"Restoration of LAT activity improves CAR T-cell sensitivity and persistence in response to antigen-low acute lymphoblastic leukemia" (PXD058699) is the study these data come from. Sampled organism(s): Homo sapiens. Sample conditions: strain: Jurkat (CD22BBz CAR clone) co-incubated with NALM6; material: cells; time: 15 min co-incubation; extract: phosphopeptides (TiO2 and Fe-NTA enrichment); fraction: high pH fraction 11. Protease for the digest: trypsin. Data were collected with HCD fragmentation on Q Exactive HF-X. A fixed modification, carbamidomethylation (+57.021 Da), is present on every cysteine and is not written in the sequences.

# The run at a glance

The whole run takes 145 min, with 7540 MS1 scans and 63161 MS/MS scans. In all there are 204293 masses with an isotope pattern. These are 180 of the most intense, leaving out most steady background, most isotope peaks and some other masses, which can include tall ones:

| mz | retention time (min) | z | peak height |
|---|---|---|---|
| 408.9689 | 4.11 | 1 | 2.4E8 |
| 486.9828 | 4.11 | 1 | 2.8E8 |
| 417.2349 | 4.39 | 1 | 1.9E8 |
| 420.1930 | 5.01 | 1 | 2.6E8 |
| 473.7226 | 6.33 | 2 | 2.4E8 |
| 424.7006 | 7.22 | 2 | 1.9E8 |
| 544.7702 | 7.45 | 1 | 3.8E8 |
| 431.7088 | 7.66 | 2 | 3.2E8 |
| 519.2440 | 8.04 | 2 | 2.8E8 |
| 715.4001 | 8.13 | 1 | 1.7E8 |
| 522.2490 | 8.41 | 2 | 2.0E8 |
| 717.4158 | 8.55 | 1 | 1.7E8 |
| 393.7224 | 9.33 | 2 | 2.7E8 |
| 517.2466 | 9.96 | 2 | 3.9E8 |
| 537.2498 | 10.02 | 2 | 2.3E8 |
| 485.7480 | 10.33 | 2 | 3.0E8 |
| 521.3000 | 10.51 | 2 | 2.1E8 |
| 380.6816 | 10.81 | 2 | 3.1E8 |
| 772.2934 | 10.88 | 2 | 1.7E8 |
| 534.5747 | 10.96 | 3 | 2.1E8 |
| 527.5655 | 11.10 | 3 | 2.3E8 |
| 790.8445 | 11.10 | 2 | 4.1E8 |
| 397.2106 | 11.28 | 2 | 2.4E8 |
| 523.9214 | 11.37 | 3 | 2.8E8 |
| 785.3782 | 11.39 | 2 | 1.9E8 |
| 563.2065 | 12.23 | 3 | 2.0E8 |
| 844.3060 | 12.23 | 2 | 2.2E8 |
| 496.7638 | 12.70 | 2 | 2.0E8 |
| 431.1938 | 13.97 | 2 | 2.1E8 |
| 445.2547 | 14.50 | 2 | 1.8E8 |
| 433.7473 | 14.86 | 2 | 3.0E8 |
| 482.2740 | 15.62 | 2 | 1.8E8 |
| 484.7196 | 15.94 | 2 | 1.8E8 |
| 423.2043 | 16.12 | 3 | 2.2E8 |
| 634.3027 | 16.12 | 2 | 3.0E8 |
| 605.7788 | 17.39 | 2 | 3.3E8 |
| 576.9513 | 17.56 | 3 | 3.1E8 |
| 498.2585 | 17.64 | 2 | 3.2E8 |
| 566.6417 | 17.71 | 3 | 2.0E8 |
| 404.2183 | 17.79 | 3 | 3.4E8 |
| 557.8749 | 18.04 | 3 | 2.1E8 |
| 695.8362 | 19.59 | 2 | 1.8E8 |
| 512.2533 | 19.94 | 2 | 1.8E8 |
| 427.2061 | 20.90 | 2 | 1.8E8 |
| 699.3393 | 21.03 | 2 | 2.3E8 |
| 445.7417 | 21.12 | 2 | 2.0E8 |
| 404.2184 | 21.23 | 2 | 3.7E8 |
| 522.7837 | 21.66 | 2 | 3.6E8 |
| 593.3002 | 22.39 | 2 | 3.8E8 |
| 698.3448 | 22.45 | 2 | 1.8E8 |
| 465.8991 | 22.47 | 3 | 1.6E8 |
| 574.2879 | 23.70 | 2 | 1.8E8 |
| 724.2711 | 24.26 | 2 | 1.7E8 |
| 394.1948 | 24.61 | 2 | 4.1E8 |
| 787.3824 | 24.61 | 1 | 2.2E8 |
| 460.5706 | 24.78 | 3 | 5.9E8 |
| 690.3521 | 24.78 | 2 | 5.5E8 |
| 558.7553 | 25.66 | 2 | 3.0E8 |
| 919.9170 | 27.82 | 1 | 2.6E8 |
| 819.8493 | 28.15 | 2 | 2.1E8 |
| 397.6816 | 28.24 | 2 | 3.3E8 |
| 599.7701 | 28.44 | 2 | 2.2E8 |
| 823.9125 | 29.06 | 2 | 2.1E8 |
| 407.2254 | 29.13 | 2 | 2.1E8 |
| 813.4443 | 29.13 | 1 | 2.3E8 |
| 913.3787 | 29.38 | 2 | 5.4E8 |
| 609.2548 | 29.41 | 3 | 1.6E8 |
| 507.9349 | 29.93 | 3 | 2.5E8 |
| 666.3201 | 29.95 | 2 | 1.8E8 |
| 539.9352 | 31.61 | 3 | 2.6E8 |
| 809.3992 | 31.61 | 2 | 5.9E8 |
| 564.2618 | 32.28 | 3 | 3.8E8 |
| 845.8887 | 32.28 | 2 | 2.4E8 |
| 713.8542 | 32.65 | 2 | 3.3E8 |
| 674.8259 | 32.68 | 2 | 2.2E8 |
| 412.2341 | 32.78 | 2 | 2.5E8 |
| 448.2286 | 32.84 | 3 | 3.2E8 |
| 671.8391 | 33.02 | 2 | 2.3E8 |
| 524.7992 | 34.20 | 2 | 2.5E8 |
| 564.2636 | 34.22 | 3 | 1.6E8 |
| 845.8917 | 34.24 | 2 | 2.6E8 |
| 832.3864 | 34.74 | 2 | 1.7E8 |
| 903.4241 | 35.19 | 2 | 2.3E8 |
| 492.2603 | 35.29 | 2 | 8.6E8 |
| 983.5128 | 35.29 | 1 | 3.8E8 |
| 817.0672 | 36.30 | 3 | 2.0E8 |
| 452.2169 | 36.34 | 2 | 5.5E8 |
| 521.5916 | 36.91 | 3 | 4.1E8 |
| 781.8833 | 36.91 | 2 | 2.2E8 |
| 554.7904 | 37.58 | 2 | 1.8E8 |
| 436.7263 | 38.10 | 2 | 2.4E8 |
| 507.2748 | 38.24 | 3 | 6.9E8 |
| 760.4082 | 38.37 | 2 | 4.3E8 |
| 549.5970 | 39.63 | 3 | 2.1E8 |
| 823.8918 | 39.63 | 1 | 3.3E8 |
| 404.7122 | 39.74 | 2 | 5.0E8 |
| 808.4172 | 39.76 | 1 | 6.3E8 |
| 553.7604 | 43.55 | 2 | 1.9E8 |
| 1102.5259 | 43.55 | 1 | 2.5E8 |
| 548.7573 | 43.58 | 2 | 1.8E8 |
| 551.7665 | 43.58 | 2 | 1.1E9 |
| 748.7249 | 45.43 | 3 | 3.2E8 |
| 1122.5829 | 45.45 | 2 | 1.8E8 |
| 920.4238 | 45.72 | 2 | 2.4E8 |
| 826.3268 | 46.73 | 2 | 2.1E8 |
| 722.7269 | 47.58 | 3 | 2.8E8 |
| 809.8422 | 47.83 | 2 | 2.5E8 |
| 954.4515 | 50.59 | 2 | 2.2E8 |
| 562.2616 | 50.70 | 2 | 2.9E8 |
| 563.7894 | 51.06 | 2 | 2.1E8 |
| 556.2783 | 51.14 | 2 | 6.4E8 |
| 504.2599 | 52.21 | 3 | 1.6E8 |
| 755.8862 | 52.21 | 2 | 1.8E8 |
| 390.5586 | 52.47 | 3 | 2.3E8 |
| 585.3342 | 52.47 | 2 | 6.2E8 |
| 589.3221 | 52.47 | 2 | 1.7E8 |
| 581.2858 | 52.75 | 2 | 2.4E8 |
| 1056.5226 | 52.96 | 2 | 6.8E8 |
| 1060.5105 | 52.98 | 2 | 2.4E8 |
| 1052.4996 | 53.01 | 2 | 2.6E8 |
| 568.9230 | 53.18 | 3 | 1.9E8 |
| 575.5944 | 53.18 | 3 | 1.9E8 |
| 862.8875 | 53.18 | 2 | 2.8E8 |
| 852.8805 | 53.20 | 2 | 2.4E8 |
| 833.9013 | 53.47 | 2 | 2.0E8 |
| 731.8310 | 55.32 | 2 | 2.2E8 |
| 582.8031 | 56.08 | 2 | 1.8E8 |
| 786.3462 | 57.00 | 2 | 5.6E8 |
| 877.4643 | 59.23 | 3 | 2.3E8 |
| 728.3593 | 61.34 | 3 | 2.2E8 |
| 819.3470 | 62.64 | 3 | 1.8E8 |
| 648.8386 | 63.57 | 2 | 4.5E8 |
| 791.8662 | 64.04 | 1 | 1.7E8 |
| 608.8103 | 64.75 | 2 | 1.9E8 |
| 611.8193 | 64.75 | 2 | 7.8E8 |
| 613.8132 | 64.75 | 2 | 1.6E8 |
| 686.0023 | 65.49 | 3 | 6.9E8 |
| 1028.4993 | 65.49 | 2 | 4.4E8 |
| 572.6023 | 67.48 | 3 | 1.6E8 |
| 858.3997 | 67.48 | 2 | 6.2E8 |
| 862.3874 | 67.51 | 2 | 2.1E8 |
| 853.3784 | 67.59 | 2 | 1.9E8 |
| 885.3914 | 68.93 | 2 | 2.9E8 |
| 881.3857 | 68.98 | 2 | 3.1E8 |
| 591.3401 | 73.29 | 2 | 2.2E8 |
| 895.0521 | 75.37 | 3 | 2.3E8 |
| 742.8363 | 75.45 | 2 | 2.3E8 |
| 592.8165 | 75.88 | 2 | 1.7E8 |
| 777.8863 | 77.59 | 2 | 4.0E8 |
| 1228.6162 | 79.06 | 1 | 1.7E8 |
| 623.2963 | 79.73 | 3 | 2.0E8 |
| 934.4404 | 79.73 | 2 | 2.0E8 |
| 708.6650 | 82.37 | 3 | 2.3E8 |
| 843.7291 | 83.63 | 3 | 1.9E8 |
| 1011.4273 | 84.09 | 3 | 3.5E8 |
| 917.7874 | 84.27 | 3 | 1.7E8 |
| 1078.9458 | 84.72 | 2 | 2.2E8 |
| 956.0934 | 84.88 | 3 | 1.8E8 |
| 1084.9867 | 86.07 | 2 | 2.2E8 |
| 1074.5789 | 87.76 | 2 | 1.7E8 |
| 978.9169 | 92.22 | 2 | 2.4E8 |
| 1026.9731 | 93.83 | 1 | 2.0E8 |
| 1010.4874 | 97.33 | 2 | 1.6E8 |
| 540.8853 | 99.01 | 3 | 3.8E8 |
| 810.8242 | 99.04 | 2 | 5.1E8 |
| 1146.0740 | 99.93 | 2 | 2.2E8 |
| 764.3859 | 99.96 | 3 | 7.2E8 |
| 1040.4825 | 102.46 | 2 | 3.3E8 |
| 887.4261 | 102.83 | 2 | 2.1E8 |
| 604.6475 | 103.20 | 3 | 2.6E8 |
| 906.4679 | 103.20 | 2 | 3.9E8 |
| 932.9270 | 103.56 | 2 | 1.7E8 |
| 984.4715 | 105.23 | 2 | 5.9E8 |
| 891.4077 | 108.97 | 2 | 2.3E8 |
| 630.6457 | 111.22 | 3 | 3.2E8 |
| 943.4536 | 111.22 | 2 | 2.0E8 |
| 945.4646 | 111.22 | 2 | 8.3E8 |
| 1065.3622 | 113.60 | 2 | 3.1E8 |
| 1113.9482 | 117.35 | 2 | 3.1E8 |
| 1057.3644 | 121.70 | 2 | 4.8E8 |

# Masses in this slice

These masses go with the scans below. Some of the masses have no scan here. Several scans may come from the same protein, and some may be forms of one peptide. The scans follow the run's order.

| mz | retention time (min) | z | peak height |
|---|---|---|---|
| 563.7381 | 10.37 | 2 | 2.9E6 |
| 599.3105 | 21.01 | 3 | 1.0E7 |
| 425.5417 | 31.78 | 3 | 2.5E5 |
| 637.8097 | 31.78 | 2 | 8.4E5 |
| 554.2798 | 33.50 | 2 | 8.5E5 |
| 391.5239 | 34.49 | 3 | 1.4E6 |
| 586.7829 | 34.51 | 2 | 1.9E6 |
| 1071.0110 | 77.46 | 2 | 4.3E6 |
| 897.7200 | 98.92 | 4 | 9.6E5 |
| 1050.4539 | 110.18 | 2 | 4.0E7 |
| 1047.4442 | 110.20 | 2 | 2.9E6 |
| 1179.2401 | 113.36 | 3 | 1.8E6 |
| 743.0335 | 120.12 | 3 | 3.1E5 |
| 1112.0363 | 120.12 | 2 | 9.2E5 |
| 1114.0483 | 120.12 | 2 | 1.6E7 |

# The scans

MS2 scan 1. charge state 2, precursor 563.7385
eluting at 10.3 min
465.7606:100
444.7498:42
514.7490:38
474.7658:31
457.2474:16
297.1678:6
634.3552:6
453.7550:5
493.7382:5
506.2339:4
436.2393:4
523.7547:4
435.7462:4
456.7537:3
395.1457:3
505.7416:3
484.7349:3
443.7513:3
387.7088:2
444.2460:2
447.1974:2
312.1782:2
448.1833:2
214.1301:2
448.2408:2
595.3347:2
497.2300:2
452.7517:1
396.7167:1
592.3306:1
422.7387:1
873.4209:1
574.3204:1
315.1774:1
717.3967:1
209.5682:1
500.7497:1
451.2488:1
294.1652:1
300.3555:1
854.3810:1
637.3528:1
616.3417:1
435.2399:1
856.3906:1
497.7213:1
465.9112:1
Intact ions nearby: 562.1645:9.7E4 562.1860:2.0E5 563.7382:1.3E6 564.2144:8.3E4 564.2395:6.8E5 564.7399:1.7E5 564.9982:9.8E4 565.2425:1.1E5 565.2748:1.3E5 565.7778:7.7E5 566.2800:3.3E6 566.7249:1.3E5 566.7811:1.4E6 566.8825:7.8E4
Proposed sequence: GRT(+79.97)PS(+79.97)RHR
Match probability: 99%
From: Ribonuclease 3 (DROSHA, Q9NRR4)
Annotated peaks: 312.1782 y2 +HR; 214.1301 b2 +GR; 395.1457 b3 +T(+79.97); 294.1652 y2-H2O; 451.2488 y3-NH3; 634.3552 y5-H3PO4; 297.1678 b3-H3PO4; 854.3810 b7-H3PO4; 514.7490 precursor-H3PO4 2+

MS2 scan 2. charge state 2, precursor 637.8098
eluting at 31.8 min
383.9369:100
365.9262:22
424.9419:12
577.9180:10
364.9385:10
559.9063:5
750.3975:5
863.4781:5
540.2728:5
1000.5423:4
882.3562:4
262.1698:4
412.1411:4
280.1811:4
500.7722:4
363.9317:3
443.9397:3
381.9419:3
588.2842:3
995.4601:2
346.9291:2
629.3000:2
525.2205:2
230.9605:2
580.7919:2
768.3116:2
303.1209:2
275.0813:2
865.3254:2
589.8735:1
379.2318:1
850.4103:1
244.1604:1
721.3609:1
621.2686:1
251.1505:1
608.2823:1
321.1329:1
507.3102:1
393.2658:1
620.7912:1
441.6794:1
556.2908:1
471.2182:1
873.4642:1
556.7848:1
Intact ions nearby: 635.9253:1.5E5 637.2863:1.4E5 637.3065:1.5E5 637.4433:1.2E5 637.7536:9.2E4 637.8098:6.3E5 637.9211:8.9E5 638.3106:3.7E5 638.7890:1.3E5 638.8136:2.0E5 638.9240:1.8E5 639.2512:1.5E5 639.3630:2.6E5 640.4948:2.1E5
Proposed sequence: NCHLNENIEK(+4.03)
Match probability: 99%
From: Isopentenyl-diphosphate delta-isomerase 2 (IDI2, Q9BXS1) (or a close relative)
Annotated peaks: 280.1811 y2 +EK(+4.03); 393.2658 y3 +I; 507.3102 y4 +N; 750.3975 y6 +NE; 863.4781 y7 +L; 1000.5423 y8 +H; 500.7722 y8 2+; 580.7919 y9 2+ +C; 275.0813 b2 +NC; 412.1411 b3 +H; 525.2205 b4 +L; 768.3116 b6 +NE; 882.3562 b7 +N; 441.6794 b7 2+; 262.1698 y2-H2O; 865.3254 b7-NH3; 629.3000 precursor-NH3 2+

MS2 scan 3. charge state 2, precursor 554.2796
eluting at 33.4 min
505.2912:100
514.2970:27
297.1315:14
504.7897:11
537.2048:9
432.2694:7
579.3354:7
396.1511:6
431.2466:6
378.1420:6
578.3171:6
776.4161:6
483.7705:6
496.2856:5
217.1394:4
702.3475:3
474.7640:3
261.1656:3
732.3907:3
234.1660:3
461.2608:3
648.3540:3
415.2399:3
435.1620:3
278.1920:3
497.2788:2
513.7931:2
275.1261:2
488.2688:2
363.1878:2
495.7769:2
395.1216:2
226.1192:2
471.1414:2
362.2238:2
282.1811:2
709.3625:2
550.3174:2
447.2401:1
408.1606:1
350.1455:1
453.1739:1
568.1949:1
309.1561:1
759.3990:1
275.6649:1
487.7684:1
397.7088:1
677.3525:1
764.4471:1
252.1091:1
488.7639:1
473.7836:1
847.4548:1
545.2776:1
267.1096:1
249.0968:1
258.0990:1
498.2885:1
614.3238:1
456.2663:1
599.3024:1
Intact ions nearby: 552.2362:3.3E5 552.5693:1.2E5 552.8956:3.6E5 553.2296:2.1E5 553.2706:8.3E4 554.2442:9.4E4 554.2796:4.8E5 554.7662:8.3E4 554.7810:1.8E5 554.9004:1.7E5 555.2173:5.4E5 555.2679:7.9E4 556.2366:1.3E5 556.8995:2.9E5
Proposed sequence: AR(+6.02)QS(+79.97)FPGPR(+6.02)
Match probability: 99%
From: Proline and serine-rich protein 2 (PROSER2, Q86WR7)
Annotated peaks: 278.1920 y2 +PR(+6.02); 432.2694 y4 +PG; 579.3354 y5 +F; 234.1660 b2 +AR(+6.02); 362.2238 b3 +Q; 261.1656 y2-NH3; 415.2399 y4-NH3; 648.3540 y6-H3PO4; 776.4161 y7-H3PO4; 217.1394 b2-NH3; 431.2466 b4-H3PO4; 578.3171 b5-H3PO4; 732.3907 b7-H3PO4; 505.2912 precursor-H3PO4 2+; 545.2776 precursor-H2O 2+

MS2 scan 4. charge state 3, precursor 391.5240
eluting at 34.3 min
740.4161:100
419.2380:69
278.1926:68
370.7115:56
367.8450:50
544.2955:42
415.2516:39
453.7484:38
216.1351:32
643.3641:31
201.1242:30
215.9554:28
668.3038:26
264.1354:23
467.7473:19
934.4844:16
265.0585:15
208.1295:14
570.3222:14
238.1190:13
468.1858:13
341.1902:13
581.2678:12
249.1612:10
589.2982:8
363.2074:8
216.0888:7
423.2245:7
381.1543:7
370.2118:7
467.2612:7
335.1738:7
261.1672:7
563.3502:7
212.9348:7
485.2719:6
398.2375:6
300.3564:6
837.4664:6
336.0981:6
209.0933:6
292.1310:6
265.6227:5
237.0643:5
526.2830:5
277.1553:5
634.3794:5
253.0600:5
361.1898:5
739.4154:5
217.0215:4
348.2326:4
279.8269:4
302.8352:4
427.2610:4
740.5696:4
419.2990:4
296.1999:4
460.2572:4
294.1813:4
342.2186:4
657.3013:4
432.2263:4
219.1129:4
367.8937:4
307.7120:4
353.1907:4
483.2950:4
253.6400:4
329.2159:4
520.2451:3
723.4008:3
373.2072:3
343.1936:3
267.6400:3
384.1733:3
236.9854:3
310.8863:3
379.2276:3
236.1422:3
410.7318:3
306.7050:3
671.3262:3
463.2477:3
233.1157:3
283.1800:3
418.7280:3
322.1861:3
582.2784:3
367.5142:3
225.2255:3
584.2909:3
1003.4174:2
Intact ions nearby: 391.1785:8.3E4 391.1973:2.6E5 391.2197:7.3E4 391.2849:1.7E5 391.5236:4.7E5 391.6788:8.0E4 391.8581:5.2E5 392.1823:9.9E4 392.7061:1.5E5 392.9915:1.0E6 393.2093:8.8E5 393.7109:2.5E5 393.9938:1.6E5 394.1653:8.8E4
Proposed sequence: APS(+79.97)PPVEHPR(+6.02)
Match probability: 99%
From: Proline and serine-rich protein 2 (PROSER2, Q86WR7)
Annotated peaks: 278.1926 y2 +PR(+6.02); 415.2516 y3 +H; 208.1295 y3 2+; 544.2955 y4 +E; 643.3641 y5 +V; 322.1861 y5 2+; 740.4161 y6 +P; 370.7115 y6 2+; 837.4664 y7 +P; 419.2380 y7 2+; 279.8269 y7 3+; 367.8450 y9 3+ +PS(+79.97); 336.0981 b3 +APS(+79.97); 261.1672 y2-NH3; 526.2830 y4-H2O; 264.1354 y4-NH3 2+; 453.7484 y8-H3PO4 2+; 238.1190 b3-H3PO4; 335.1738 b4-H3PO4; 432.2263 b5-H3PO4; 237.0643 PS(+79.97)-CO internal; 265.0585 PS(+79.97) internal; 294.1813 PPV internal; 423.2245 PPVE internal

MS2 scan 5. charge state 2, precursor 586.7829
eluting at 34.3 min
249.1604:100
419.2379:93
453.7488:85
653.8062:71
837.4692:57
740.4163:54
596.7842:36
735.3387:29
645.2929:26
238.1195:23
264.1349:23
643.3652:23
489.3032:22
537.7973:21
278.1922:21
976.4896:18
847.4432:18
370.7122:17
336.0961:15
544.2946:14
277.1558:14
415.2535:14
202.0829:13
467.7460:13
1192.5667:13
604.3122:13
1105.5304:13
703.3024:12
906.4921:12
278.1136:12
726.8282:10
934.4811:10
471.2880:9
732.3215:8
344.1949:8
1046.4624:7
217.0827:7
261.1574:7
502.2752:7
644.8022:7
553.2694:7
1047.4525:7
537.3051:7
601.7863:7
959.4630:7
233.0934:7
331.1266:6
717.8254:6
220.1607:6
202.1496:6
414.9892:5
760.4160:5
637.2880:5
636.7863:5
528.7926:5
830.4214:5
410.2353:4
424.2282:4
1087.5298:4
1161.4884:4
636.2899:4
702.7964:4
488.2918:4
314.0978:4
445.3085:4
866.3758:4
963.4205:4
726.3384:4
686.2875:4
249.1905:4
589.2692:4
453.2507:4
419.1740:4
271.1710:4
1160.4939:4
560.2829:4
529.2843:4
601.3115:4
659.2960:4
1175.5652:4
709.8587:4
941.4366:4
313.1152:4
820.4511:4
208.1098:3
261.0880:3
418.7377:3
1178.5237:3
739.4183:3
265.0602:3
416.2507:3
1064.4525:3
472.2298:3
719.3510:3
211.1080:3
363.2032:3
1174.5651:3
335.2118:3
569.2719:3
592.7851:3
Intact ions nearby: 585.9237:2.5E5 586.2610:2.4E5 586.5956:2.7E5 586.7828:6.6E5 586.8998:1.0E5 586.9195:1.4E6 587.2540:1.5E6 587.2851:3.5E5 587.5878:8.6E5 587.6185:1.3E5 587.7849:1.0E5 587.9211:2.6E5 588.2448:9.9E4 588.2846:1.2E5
Same neutral mass as scan 4, at another charge and at about the same time. Recurring here: scan 4's y2, y3, y4, y5, y6, y6 2+, y7 and y7 2+.
Proposed sequence: APS(+79.97)PPVEHPR(+6.02)
Match probability: 99%
From: Proline and serine-rich protein 2 (PROSER2, Q86WR7)
Annotated peaks: 278.1922 y2 +PR(+6.02); 415.2535 y3 +H; 544.2946 y4 +E; 643.3652 y5 +V; 740.4163 y6 +P; 370.7122 y6 2+; 837.4692 y7 +P; 419.2379 y7 2+; 336.0961 b3 +APS(+79.97); 410.2353 y7-H2O 2+; 906.4921 y8-H3PO4; 453.7488 y8-H3PO4 2+; 502.2752 y9-H3PO4 2+; 238.1195 b3-H3PO4; 537.7973 precursor-H3PO4 2+; 560.2829 PPVEH internal

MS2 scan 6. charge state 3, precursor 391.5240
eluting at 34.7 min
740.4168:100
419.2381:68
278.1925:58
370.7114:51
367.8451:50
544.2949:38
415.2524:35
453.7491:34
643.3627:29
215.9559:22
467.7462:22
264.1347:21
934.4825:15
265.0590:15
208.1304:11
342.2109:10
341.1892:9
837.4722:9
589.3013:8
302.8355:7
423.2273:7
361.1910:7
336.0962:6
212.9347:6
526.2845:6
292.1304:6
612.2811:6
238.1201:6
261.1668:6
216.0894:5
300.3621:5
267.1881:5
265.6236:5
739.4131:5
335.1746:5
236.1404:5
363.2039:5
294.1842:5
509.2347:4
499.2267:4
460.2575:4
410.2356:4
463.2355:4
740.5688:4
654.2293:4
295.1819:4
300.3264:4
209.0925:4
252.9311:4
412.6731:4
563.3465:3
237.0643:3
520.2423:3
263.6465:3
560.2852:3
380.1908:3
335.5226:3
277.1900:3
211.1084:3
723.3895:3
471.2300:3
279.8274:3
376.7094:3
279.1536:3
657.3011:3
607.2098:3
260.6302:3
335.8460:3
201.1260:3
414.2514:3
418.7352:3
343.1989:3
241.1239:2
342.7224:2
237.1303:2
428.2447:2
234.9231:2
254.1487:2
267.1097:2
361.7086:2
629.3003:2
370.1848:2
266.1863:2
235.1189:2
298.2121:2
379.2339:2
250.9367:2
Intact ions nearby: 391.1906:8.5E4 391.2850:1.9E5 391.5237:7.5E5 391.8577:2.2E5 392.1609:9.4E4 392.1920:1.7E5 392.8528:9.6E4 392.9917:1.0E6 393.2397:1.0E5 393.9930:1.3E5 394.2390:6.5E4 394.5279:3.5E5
Same precursor as scan 4 and at about the same time. Shared peaks include scan 4's y4, y5, y6, y6 2+, y7, y7 2+, y7 3+ and y9 3+.
Proposed sequence: APS(+79.97)PPVEHPR(+6.02)
Match probability: 99%
From: Proline and serine-rich protein 2 (PROSER2, Q86WR7)
Annotated peaks: 278.1925 y2 +PR(+6.02); 415.2524 y3 +H; 208.1304 y3 2+; 544.2949 y4 +E; 643.3627 y5 +V; 740.4168 y6 +P; 370.7114 y6 2+; 837.4722 y7 +P; 419.2381 y7 2+; 279.8274 y7 3+; 367.8451 y9 3+ +PS(+79.97); 336.0962 b3 +APS(+79.97); 261.1668 y2-NH3; 526.2845 y4-H2O; 263.6465 y4-H2O 2+; 264.1347 y4-NH3 2+; 723.3895 y6-NH3; 361.7086 y6-H2O 2+; 410.2356 y7-H2O 2+; 453.7491 y8-H3PO4 2+; 238.1201 b3-H3PO4; 335.1746 b4-H3PO4; 235.1189 HP internal; 237.0643 PS(+79.97)-CO internal; 265.0590 PS(+79.97) internal; 267.1097 EH internal; 294.1842 PPV internal; 423.2273 PPVE internal; 560.2852 PPVEH internal

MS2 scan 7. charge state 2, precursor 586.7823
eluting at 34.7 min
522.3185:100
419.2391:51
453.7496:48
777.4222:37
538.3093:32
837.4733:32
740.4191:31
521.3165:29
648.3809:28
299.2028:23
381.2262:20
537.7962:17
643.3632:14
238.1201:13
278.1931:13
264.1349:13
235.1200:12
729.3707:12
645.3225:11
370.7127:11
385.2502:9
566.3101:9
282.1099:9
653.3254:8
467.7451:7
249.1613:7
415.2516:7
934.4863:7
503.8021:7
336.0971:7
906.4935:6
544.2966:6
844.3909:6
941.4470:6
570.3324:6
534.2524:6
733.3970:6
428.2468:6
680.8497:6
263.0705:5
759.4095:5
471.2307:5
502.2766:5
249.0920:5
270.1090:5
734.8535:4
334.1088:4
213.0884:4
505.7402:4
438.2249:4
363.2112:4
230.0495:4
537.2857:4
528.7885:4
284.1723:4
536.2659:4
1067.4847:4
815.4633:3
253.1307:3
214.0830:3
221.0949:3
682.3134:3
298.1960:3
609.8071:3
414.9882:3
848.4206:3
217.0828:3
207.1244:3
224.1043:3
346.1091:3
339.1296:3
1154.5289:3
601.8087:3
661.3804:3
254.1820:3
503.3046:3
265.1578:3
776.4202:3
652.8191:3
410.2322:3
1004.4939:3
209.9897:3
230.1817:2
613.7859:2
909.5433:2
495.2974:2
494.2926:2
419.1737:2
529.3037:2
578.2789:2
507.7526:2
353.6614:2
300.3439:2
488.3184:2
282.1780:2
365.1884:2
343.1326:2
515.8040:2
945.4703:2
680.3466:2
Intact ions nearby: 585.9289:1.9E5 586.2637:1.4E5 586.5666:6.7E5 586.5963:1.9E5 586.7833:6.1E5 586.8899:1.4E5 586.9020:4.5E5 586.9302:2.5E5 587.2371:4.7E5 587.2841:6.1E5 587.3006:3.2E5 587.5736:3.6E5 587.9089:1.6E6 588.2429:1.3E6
The same neutral mass as scan 4, at another charge and at about the same time. Shared peaks include that scan's y2, y3, y4, y5, y6, y6 2+, y7 and y7 2+.
Proposed sequence: APS(+79.97)PPVEHPR(+6.02)
Match probability: 99%
From: Proline and serine-rich protein 2 (PROSER2, Q86WR7)
Annotated peaks: 278.1931 y2 +PR(+6.02); 415.2516 y3 +H; 544.2966 y4 +E; 643.3632 y5 +V; 740.4191 y6 +P; 370.7127 y6 2+; 837.4733 y7 +P; 419.2391 y7 2+; 336.0971 b3 +APS(+79.97); 410.2322 y7-H2O 2+; 906.4935 y8-H3PO4; 453.7496 y8-H3PO4 2+; 502.2766 y9-H3PO4 2+; 238.1201 b3-H3PO4; 537.7962 precursor-H3PO4 2+

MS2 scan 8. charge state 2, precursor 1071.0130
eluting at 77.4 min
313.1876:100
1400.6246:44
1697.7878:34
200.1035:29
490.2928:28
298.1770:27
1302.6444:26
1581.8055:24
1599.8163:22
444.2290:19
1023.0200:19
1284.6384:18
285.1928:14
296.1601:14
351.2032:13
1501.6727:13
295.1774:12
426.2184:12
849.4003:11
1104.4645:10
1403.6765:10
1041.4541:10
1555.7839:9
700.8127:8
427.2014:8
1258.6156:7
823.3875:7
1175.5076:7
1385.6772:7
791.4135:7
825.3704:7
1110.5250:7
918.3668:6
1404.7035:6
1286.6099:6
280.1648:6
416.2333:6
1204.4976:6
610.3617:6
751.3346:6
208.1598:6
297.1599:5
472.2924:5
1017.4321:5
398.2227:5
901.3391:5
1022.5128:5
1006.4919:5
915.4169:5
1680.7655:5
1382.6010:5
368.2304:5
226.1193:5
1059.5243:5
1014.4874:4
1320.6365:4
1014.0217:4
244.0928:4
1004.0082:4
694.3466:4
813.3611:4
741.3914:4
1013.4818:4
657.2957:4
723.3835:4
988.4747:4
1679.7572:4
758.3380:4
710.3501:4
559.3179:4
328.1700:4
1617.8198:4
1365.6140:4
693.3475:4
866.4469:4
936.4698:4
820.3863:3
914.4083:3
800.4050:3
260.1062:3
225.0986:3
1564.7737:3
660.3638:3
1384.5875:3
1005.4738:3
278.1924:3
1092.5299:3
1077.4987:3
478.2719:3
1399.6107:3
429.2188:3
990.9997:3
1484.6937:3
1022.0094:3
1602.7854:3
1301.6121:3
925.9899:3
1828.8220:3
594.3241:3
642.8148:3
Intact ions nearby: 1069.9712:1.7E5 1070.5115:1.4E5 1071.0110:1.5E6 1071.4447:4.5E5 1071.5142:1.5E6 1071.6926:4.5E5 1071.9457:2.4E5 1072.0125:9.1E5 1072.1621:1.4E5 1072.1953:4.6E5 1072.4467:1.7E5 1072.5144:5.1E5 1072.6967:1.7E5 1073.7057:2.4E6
Proposed sequence: QALMPVTPQASVCTS(+79.97)PGQGK(+4.03)
Match probability: 98%
From: Serine/threonine-protein kinase D3 (PRKD3, O94806)
Annotated peaks: 208.1598 y2 +GK(+4.03); 490.2928 y5 +PGQ; 657.2957 y6 +S(+79.97); 758.3380 y7 +T; 918.3668 y8 +C; 1017.4321 y9 +V; 1104.4645 y10 +S; 1175.5076 y11 +A; 1400.6246 y13 +PQ; 700.8127 y13 2+; 1501.6727 y14 +T; 751.3346 y14 2+; 1697.7878 y16 +PV; 849.4003 y16 2+; 1828.8220 y17 +M; 200.1035 b2 +QA; 313.1876 b3 +L; 444.2290 b4 +M; 741.3914 b7 +PVT; 559.3179 y6-H3PO4; 660.3638 y7-H3PO4; 820.3863 y8-H3PO4; 901.3391 y8-NH3; 1006.4919 y10-H3PO4; 1302.6444 y13-H3PO4; 1382.6010 y13-H2O; 1403.6765 y14-H3PO4; 1599.8163 y16-H3PO4; 1679.7572 y16-H2O; 1680.7655 y16-NH3; 800.4050 y16-H3PO4 2+; 295.1774 b3-H2O; 296.1601 b3-NH3; 426.2184 b4-H2O; 427.2014 b4-NH3; 723.3835 b7-H2O; 285.1928 a3; 416.2333 a4; 1022.0094 precursor-H3PO4 2+; 226.1193 PQ internal; 260.1062 VC internal; 280.1648 PVT-H2O internal; 298.1770 PVT internal; 328.1700 MPV internal; 429.2188 MPVT internal; 594.3241 PVTPQA internal; 1022.5128 precursor-H3PO4 2+ isotope

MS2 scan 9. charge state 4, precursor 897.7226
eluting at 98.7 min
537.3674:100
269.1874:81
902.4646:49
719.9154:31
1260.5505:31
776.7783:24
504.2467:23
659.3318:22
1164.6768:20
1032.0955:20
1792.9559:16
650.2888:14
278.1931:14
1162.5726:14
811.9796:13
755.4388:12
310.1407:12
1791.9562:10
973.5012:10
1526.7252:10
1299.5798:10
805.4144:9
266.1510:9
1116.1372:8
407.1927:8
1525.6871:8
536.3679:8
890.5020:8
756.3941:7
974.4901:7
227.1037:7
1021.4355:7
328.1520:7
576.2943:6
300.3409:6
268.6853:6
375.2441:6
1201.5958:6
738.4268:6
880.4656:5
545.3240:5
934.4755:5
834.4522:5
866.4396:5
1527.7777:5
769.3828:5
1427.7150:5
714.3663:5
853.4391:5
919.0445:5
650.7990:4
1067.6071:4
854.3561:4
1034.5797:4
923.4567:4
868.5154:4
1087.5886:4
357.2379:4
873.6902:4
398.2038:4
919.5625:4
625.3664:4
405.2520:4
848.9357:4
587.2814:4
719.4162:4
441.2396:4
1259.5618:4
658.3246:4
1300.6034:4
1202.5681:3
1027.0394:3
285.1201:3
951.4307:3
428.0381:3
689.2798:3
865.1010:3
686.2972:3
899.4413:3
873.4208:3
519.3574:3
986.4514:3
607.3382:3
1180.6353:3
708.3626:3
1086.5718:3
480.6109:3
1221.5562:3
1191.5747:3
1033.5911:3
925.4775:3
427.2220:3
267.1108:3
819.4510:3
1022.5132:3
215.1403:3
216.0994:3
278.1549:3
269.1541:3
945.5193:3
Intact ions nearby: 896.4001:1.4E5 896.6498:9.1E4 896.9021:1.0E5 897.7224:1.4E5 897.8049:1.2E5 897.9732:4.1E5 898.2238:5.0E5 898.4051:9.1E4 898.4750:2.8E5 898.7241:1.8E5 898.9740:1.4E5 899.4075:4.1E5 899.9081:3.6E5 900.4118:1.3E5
Proposed sequence: K(+4.03)QDAET(+79.97)PPPPDPPAPETLLAPPPLPSTPDPPR(+6.02)R(+6.02)
Match probability: 90%
From: Proline and serine-rich protein 2 (PROSER2, Q86WR7)
Annotated peaks: 537.3674 y4; 269.1874 y4 2+; 1034.5797 y9; 719.9154 y13 2+; 755.4388 y14 2+ +A; 811.9796 y15 2+ +L; 868.5154 y16 2+ +L; 919.0445 y17 2+ +T; 1032.0955 y19 2+ +PE; 1067.6071 y20 2+ +A; 1116.1372 y21 2+ +P; 1164.6768 y22 2+ +P; 776.7783 y22 3+; 576.2943 b5; 854.3561 b7 +T(+79.97)P; 1260.5505 b11; 1525.6871 b14 +PPA; 519.3574 y4-H2O; 659.3318 b6-H3PO4; 756.3941 b7-H3PO4; 853.4391 b8-H3PO4; 427.2220 b8-H3PO4 2+; 1162.5726 b11-H3PO4; 1427.7150 b14-H3PO4; 714.3663 b14-H3PO4 2+; 934.4755 b18-H3PO4 2+; 215.1403 TL internal; 227.1037 PE internal; 266.1510 PPA internal; 310.1407 PPD internal; 328.1520 PET internal; 357.2379 PPR(+6.02) internal; 405.2520 PPPL internal; 407.1927 PPPD internal; 504.2467 PPPPD internal

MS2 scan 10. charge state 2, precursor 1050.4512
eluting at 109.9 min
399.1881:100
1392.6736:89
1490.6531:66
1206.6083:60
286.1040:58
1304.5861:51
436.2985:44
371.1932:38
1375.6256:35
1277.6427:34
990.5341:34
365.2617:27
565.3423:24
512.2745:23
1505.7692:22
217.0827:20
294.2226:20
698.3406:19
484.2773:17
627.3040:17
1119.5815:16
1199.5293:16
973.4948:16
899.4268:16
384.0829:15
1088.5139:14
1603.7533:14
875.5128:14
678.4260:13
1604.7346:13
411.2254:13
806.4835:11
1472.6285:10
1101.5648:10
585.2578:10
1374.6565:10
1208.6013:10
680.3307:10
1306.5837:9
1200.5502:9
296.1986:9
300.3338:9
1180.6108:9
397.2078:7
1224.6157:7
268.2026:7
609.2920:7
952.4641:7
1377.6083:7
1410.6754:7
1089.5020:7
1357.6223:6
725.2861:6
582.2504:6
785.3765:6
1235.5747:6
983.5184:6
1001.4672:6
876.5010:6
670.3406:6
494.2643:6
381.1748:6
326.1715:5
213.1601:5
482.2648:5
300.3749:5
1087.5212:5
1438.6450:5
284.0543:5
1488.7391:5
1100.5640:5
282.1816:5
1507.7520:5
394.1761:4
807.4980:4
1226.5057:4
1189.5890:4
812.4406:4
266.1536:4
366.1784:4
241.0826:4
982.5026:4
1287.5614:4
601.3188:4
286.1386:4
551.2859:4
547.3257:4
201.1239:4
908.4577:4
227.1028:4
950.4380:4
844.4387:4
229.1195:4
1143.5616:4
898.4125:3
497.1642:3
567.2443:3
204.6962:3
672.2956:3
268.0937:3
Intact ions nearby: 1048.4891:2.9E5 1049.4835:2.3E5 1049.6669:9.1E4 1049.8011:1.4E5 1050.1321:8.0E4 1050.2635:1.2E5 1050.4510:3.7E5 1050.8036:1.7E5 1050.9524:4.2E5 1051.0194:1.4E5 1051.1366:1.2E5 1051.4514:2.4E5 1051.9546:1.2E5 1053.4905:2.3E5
Proposed sequence: SES(+79.97)LIDASEDS(+79.97)QLEAAIR(+6.02)
Match probability: 98%
From: UBX domain-containing protein 7 (UBXN7, O94888)
Annotated peaks: 294.2226 y2 +IR(+6.02); 365.2617 y3 +A; 436.2985 y4 +A; 565.3423 y5 +E; 678.4260 y6 +L; 806.4835 y7 +Q; 973.4948 y8 +S(+79.97); 1088.5139 y9 +D; 1304.5861 y11 +SE; 1375.6256 y12 +A; 1490.6531 y13 +D; 217.0827 b2 +SE; 384.0829 b3 +S(+79.97); 497.1642 b4 +L; 725.2861 b6 +ID; 547.3257 y5-H2O; 875.5128 y8-H3PO4; 990.5341 y9-H3PO4; 1119.5815 y10-H3PO4; 1206.6083 y11-H3PO4; 1287.5614 y11-NH3; 1277.6427 y12-H3PO4; 1357.6223 y12-H2O; 1392.6736 y13-H3PO4; 1472.6285 y13-H2O; 1505.7692 y14-H3PO4; 286.1040 b3-H3PO4; 399.1881 b4-H3PO4; 512.2745 b5-H3PO4; 627.3040 b6-H3PO4; 698.3406 b7-H3PO4; 785.3765 b8-H3PO4; 1001.4672 precursor-H3PO4 2+; 201.1239 ID-CO internal; 229.1195 ID internal; 371.1932 QLE internal; 394.1761 S(+79.97)LI internal

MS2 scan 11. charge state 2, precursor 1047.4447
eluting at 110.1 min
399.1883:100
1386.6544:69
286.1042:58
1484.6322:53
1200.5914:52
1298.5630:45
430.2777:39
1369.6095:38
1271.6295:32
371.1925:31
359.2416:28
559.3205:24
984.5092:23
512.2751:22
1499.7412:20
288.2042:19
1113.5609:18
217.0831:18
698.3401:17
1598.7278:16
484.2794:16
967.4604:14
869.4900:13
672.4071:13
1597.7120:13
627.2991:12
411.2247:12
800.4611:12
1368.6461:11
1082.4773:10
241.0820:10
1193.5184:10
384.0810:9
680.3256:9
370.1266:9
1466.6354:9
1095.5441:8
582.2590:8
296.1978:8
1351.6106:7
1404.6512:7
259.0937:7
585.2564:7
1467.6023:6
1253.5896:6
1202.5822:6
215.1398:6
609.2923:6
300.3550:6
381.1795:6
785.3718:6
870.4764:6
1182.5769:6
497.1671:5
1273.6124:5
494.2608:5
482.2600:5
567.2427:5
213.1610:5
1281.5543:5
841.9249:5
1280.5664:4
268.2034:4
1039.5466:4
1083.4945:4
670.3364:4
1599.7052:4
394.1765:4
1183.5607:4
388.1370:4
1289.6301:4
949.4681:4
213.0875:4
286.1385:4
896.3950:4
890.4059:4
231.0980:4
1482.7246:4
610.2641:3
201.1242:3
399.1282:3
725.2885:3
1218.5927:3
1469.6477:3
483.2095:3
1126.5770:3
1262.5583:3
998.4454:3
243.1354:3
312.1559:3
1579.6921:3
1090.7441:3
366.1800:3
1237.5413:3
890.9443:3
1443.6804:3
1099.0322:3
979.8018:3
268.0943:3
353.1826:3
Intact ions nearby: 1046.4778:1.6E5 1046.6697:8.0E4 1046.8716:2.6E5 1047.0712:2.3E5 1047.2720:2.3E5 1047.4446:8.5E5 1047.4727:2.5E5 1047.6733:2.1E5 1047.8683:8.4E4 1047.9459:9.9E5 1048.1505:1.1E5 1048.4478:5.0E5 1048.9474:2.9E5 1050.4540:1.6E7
Relative to scan 10, the neutral mass is about 6.01 Da lighter. Shared peaks include scan 10's b2, b3, b4 and b6. Shifted by that mass: that scan's y2 to 288.2042, y3 to 359.2416, y4 to 430.2777, y5 to 559.3205, y6 to 672.4071.
Proposed sequence: SES(+79.97)LIDASEDS(+79.97)QLEAAIR
Match probability: 98%
From: UBX domain-containing protein 7 (UBXN7, O94888)
Annotated peaks: 288.2042 y2 +IR; 359.2416 y3 +A; 430.2777 y4 +A; 559.3205 y5 +E; 672.4071 y6 +L; 800.4611 y7 +Q; 967.4604 y8 +S(+79.97); 1082.4773 y9 +D; 1298.5630 y11 +SE; 1369.6095 y12 +A; 1484.6322 y13 +D; 1597.7120 y14 +I; 217.0831 b2 +SE; 384.0810 b3 +S(+79.97); 497.1671 b4 +L; 725.2885 b6 +ID; 869.4900 y8-H3PO4; 984.5092 y9-H3PO4; 1113.5609 y10-H3PO4; 1193.5184 y10-H2O; 1200.5914 y11-H3PO4; 1280.5664 y11-H2O; 1281.5543 y11-NH3; 1271.6295 y12-H3PO4; 1351.6106 y12-H2O; 1386.6544 y13-H3PO4; 1466.6354 y13-H2O; 1467.6023 y13-NH3; 1499.7412 y14-H3PO4; 1579.6921 y14-H2O; 890.4059 y16-H3PO4 2+; 286.1042 b3-H3PO4; 399.1883 b4-H3PO4; 512.2751 b5-H3PO4; 627.2991 b6-H3PO4; 698.3401 b7-H3PO4; 785.3718 b8-H3PO4; 998.4454 precursor-H3PO4 2+; 215.1398 LE-CO internal; 243.1354 LE internal; 353.1826 QLE-H2O internal; 371.1925 QLE internal; 394.1765 S(+79.97)LI internal; 1598.7278 y14 isotope

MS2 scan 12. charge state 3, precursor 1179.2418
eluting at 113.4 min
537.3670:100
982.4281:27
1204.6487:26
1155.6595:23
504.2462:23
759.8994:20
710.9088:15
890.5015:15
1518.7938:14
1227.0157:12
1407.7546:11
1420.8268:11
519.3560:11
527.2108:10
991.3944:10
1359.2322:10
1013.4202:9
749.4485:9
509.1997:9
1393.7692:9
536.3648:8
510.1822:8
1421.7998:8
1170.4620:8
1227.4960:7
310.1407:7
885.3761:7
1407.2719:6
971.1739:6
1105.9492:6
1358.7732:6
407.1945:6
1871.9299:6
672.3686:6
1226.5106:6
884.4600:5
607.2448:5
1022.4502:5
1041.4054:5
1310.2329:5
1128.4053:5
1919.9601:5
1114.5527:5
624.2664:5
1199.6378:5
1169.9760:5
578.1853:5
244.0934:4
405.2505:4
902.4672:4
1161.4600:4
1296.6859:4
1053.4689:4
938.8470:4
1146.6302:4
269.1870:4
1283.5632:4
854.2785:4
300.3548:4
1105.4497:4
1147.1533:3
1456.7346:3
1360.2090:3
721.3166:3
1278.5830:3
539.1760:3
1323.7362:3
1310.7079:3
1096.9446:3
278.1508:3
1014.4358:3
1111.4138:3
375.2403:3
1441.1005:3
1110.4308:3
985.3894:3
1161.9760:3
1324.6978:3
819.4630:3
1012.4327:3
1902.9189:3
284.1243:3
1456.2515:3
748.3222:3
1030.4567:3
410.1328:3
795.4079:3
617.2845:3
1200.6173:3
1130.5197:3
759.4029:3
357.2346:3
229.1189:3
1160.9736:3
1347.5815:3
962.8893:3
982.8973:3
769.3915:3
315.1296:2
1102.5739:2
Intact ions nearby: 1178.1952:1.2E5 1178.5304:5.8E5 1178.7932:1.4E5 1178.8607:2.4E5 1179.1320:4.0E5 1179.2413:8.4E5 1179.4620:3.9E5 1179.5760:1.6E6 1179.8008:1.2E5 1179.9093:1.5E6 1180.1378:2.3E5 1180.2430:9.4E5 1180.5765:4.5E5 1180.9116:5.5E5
Proposed sequence: QDAET(+79.97)PPPPDPPAPETLLAPPPLPST(+79.97)PDPPR(+6.02)R(+6.02)
Match probability: 65%
Close rivals: QDAET(+79.97)PPPPDPPAPETLLAPPPLPS(+79.97)TPDPPR(+6.02)R(+6.02) (prob. 20%)
The doubt is over which residue is modified.
From: Proline and serine-rich protein 2 (PROSER2, Q86WR7)
Annotated peaks (best match): 537.3670 y4; 269.1870 y4 2+; 749.4485 y6 +PD; 1114.5527 y9 +PST(+79.97); 1324.6978 y11 +PL; 1518.7938 y13 +PP; 759.8994 y13 2+; 795.4079 y14 2+ +A; 1204.6487 y22 2+; 1310.7079 y24 2+ +PD; 1359.2322 y25 2+ +P; 1407.7546 y26 2+ +P; 1456.2515 y27 2+ +P; 244.0934 b2 +QD; 315.1296 b3 +A; 1128.4053 b10; 519.3560 y4-H2O; 1323.7362 y12-H3PO4; 1420.8268 y13-H3PO4; 710.9088 y13-H3PO4 2+; 1155.6595 y22-H3PO4 2+; 1310.2329 y25-H3PO4 2+; 1358.7732 y26-H3PO4 2+; 1407.2719 y27-H3PO4 2+; 527.2108 b5-H3PO4; 624.2664 b6-H3PO4; 721.3166 b7-H3PO4; 1030.4567 b10-H3PO4; 1110.4308 b10-H2O; 1111.4138 b10-NH3; 1919.9601 b19-H3PO4; 310.1407 PPD internal; 357.2346 PPR(+6.02) internal; 405.2505 PPPL internal; 407.1945 PPPD internal; 504.2462 PPPPD internal; 578.1853 PST(+79.97)PD internal

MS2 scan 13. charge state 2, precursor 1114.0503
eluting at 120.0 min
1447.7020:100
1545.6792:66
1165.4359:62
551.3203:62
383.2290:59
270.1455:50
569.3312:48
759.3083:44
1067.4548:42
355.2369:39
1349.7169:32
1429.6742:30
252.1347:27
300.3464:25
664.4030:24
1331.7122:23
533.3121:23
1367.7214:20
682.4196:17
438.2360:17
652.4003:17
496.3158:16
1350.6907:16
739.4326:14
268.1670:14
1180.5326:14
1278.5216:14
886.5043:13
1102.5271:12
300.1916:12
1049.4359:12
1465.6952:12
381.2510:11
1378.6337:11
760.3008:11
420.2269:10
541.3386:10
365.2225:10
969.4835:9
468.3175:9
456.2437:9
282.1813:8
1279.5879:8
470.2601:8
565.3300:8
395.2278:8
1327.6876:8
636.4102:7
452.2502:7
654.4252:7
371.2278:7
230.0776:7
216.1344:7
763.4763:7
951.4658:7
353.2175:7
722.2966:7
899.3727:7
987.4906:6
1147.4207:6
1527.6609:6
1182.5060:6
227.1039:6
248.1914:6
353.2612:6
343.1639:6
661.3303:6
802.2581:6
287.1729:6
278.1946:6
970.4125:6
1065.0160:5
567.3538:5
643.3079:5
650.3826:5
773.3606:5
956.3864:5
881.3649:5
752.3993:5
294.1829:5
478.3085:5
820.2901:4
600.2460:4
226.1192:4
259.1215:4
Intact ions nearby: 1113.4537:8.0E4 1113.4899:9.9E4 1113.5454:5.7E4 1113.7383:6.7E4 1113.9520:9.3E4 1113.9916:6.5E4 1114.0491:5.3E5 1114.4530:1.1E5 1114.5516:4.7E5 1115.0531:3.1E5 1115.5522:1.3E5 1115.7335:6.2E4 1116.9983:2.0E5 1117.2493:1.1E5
Proposed sequence: SVLPTAIPAVLPAAS(+79.97)PCSS(+79.97)PK(+4.03)
Match probability: 80%
Close rivals: SVLPTAIPAVLPAAS(+79.97)PCS(+79.97)SPK(+4.03) (prob. 15%)
The doubt is over which residue is modified.
From: Serine/threonine-protein kinase D3 (PRKD3, O94806)
Annotated peaks (best match): 248.1914 y2 +PK(+4.03); 759.3083 y6; 1165.4359 y10; 1278.5216 y11 +L; 1545.6792 y14 +PAV; 300.1916 b3 +SVL; 569.3312 b6 +PTA; 682.4196 b7 +I; 661.3303 y6-H3PO4; 899.3727 y8-H3PO4; 970.4125 y9-H3PO4; 1067.4548 y10-H3PO4; 1147.4207 y10-H2O; 1180.5326 y11-H3PO4; 1447.7020 y14-H3PO4; 1527.6609 y14-H2O; 282.1813 b3-H2O; 551.3203 b6-H2O; 664.4030 b7-H2O; 541.3386 a6; 654.4252 a7; 252.1347 PTA-H2O internal; 268.1670 PAV internal; 270.1455 PTA internal; 353.2175 AIPA internal; 381.2510 IPAV internal; 383.2290 LPTA internal; 478.3085 PAVLP internal

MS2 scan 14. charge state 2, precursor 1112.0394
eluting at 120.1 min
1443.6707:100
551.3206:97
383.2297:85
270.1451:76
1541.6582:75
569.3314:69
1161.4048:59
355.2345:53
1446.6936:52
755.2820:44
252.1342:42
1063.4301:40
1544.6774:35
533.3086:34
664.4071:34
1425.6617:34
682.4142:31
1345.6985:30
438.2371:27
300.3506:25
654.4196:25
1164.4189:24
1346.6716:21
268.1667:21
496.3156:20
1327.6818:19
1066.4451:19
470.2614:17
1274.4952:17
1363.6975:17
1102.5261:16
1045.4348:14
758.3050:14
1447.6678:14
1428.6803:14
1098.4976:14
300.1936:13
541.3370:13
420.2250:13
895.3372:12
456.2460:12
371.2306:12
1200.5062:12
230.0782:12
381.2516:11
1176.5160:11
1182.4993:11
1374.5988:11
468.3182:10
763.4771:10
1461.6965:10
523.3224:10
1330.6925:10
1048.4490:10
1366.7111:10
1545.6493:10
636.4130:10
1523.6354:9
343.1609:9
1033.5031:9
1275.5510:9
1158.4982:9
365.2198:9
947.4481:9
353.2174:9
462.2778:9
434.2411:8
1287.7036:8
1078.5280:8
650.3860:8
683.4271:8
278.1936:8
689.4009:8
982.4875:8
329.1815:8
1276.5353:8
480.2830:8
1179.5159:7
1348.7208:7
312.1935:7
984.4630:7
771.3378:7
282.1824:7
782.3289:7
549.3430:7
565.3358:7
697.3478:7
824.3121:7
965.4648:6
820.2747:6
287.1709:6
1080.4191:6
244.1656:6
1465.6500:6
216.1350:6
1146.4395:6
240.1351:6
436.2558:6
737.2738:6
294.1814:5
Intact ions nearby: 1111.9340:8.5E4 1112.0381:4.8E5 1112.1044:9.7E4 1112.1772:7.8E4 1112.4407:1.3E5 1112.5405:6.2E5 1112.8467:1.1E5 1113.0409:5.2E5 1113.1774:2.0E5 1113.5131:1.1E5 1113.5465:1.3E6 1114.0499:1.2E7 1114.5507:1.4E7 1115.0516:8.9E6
Proposed sequence: SVLPTAIPAVLPAAS(+79.97)PCSS(+79.97)PK
Match probability: 70%
Close rivals: SVLPTAIPAVLPAAS(+79.97)PCS(+79.97)SPK (prob. 20%)
The doubt is over which residue is modified.
From: Serine/threonine-protein kinase D3 (PRKD3, O94806)
Annotated peaks (best match): 244.1656 y2 +PK; 755.2820 y6; 1161.4048 y10; 1274.4952 y11 +L; 1541.6582 y14 +PAV; 771.3378 y14 2+; 300.1936 b3 +SVL; 569.3314 b6 +PTA; 682.4142 b7 +I; 737.2738 y6-H2O; 824.3121 y7-H3PO4; 895.3372 y8-H3PO4; 1063.4301 y10-H3PO4; 1176.5160 y11-H3PO4; 1443.6707 y14-H3PO4; 1523.6354 y14-H2O; 282.1824 b3-H2O; 480.2830 b5-H2O; 551.3206 b6-H2O; 664.4071 b7-H2O; 541.3370 a6; 654.4196 a7; 240.1351 PAA internal; 252.1342 PTA-H2O internal; 268.1667 PAV internal; 270.1451 PTA internal; 294.1814 LPT-H2O internal; 312.1935 LPT internal; 353.2174 AIPA internal; 381.2516 IPAV internal; 383.2297 LPTA internal; 549.3430 PAVLPA internal

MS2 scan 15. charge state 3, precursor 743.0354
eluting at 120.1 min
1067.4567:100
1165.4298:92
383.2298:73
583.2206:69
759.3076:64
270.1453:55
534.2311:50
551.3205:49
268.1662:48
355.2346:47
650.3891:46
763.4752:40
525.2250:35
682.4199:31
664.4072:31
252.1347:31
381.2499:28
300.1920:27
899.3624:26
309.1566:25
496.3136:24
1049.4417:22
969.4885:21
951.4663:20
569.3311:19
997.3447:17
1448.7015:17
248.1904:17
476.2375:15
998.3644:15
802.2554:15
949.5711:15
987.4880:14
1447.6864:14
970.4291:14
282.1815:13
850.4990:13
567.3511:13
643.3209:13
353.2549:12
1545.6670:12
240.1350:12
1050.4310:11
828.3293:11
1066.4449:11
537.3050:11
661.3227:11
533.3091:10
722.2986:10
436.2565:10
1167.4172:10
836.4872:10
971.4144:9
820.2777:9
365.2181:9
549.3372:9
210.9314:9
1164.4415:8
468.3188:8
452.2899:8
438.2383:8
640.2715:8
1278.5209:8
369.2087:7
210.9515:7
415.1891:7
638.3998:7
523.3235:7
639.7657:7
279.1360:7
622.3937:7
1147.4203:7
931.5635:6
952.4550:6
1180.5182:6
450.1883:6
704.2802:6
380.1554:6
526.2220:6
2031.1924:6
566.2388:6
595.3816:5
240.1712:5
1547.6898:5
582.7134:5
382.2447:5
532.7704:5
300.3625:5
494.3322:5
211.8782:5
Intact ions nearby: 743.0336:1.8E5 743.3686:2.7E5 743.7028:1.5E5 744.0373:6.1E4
Proposed sequence: SVLPTAIPAVLPAAS(+79.97)PCSS(+79.97)PK(+4.03)
Match probability: 95%
From: Serine/threonine-protein kinase D3 (PRKD3, O94806)
Annotated peaks: 248.1904 y2 +PK(+4.03); 415.1891 y3 +S(+79.97); 759.3076 y6 +PCS; 380.1554 y6 2+; 997.3447 y8 +AS(+79.97); 1165.4298 y10 +PA; 583.2206 y10 2+; 1278.5209 y11 +L; 639.7657 y11 2+; 1545.6670 y14 +PAV; 300.1920 b3 +SVL; 569.3311 b6 +PTA; 682.4199 b7 +I; 850.4990 b9 +PA; 949.5711 b10 +V; 661.3227 y6-H3PO4; 828.3293 y7-H3PO4; 899.3624 y8-H3PO4; 450.1883 y8-H3PO4 2+; 1067.4567 y10-H3PO4; 1147.4203 y10-H2O; 534.2311 y10-H3PO4 2+; 1180.5182 y11-H3PO4; 1447.6864 y14-H3PO4; 282.1815 b3-H2O; 551.3205 b6-H2O; 664.4072 b7-H2O; 931.5635 b10-H2O; 240.1350 PAA internal; 252.1347 PTA-H2O internal; 268.1662 PAV internal; 270.1453 PTA internal; 381.2499 IPAV internal; 383.2298 LPTA internal; 549.3372 PAVLPA internal; 640.2715 y11 2+ isotope; 1448.7015 y14-H3PO4 isotope

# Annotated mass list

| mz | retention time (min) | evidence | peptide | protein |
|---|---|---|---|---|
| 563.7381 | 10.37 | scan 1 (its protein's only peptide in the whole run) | GRT(+79.97)PS(+79.97)RHR | DROSHA (rests on one peptide) |
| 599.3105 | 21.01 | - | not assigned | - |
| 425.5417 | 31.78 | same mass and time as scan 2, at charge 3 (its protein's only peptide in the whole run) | NCHLNENIEK(+4.03) | IDI2 (or a close relative) (rests on one peptide) |
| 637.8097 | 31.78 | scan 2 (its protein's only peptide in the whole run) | NCHLNENIEK(+4.03) | IDI2 (or a close relative) (rests on one peptide) |
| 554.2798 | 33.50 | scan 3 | AR(+6.02)QS(+79.97)FPGPR(+6.02) | PROSER2 |
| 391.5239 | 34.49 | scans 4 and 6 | APS(+79.97)PPVEHPR(+6.02) | PROSER2 |
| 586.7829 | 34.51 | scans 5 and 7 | APS(+79.97)PPVEHPR(+6.02) | PROSER2 |
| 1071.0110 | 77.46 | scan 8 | QALMPVTPQASVCTS(+79.97)PGQGK(+4.03) | PRKD3 |
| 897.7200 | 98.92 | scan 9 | K(+4.03)QDAET(+79.97)PPPPDPPAPETLLAPPPLPSTPDPPR(+6.02)R(+6.02) | PROSER2 |
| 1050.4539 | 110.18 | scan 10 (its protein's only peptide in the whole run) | SES(+79.97)LIDASEDS(+79.97)QLEAAIR(+6.02) | UBXN7 (rests on one peptide) |
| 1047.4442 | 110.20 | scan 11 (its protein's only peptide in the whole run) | SES(+79.97)LIDASEDS(+79.97)QLEAAIR | UBXN7 (rests on one peptide) |
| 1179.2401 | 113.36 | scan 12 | QDAET(+79.97)PPPPDPPAPETLLAPPPLPST(+79.97)PDPPR(+6.02)R(+6.02) (site uncertain) | PROSER2 |
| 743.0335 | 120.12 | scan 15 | SVLPTAIPAVLPAAS(+79.97)PCSS(+79.97)PK(+4.03) | PRKD3 |
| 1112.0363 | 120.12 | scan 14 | SVLPTAIPAVLPAAS(+79.97)PCSS(+79.97)PK (site uncertain) | PRKD3 |
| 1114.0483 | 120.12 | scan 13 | SVLPTAIPAVLPAAS(+79.97)PCSS(+79.97)PK(+4.03) (site uncertain) | PRKD3 |

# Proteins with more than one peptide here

- Scans 3, 4, 5, 6, 7, 9 and 12: 4 peptides of Proline and serine-rich protein 2 (PROSER2, Q86WR7). These scans cover residues 141-173, 177-186 and 379-387 of its 435 residues.
- Scans 8, 13, 14 and 15: 2 peptides of Serine/threonine-protein kinase D3 (PRKD3, O94806). These scans cover residues 13-33 and 529-548 of its 890 residues.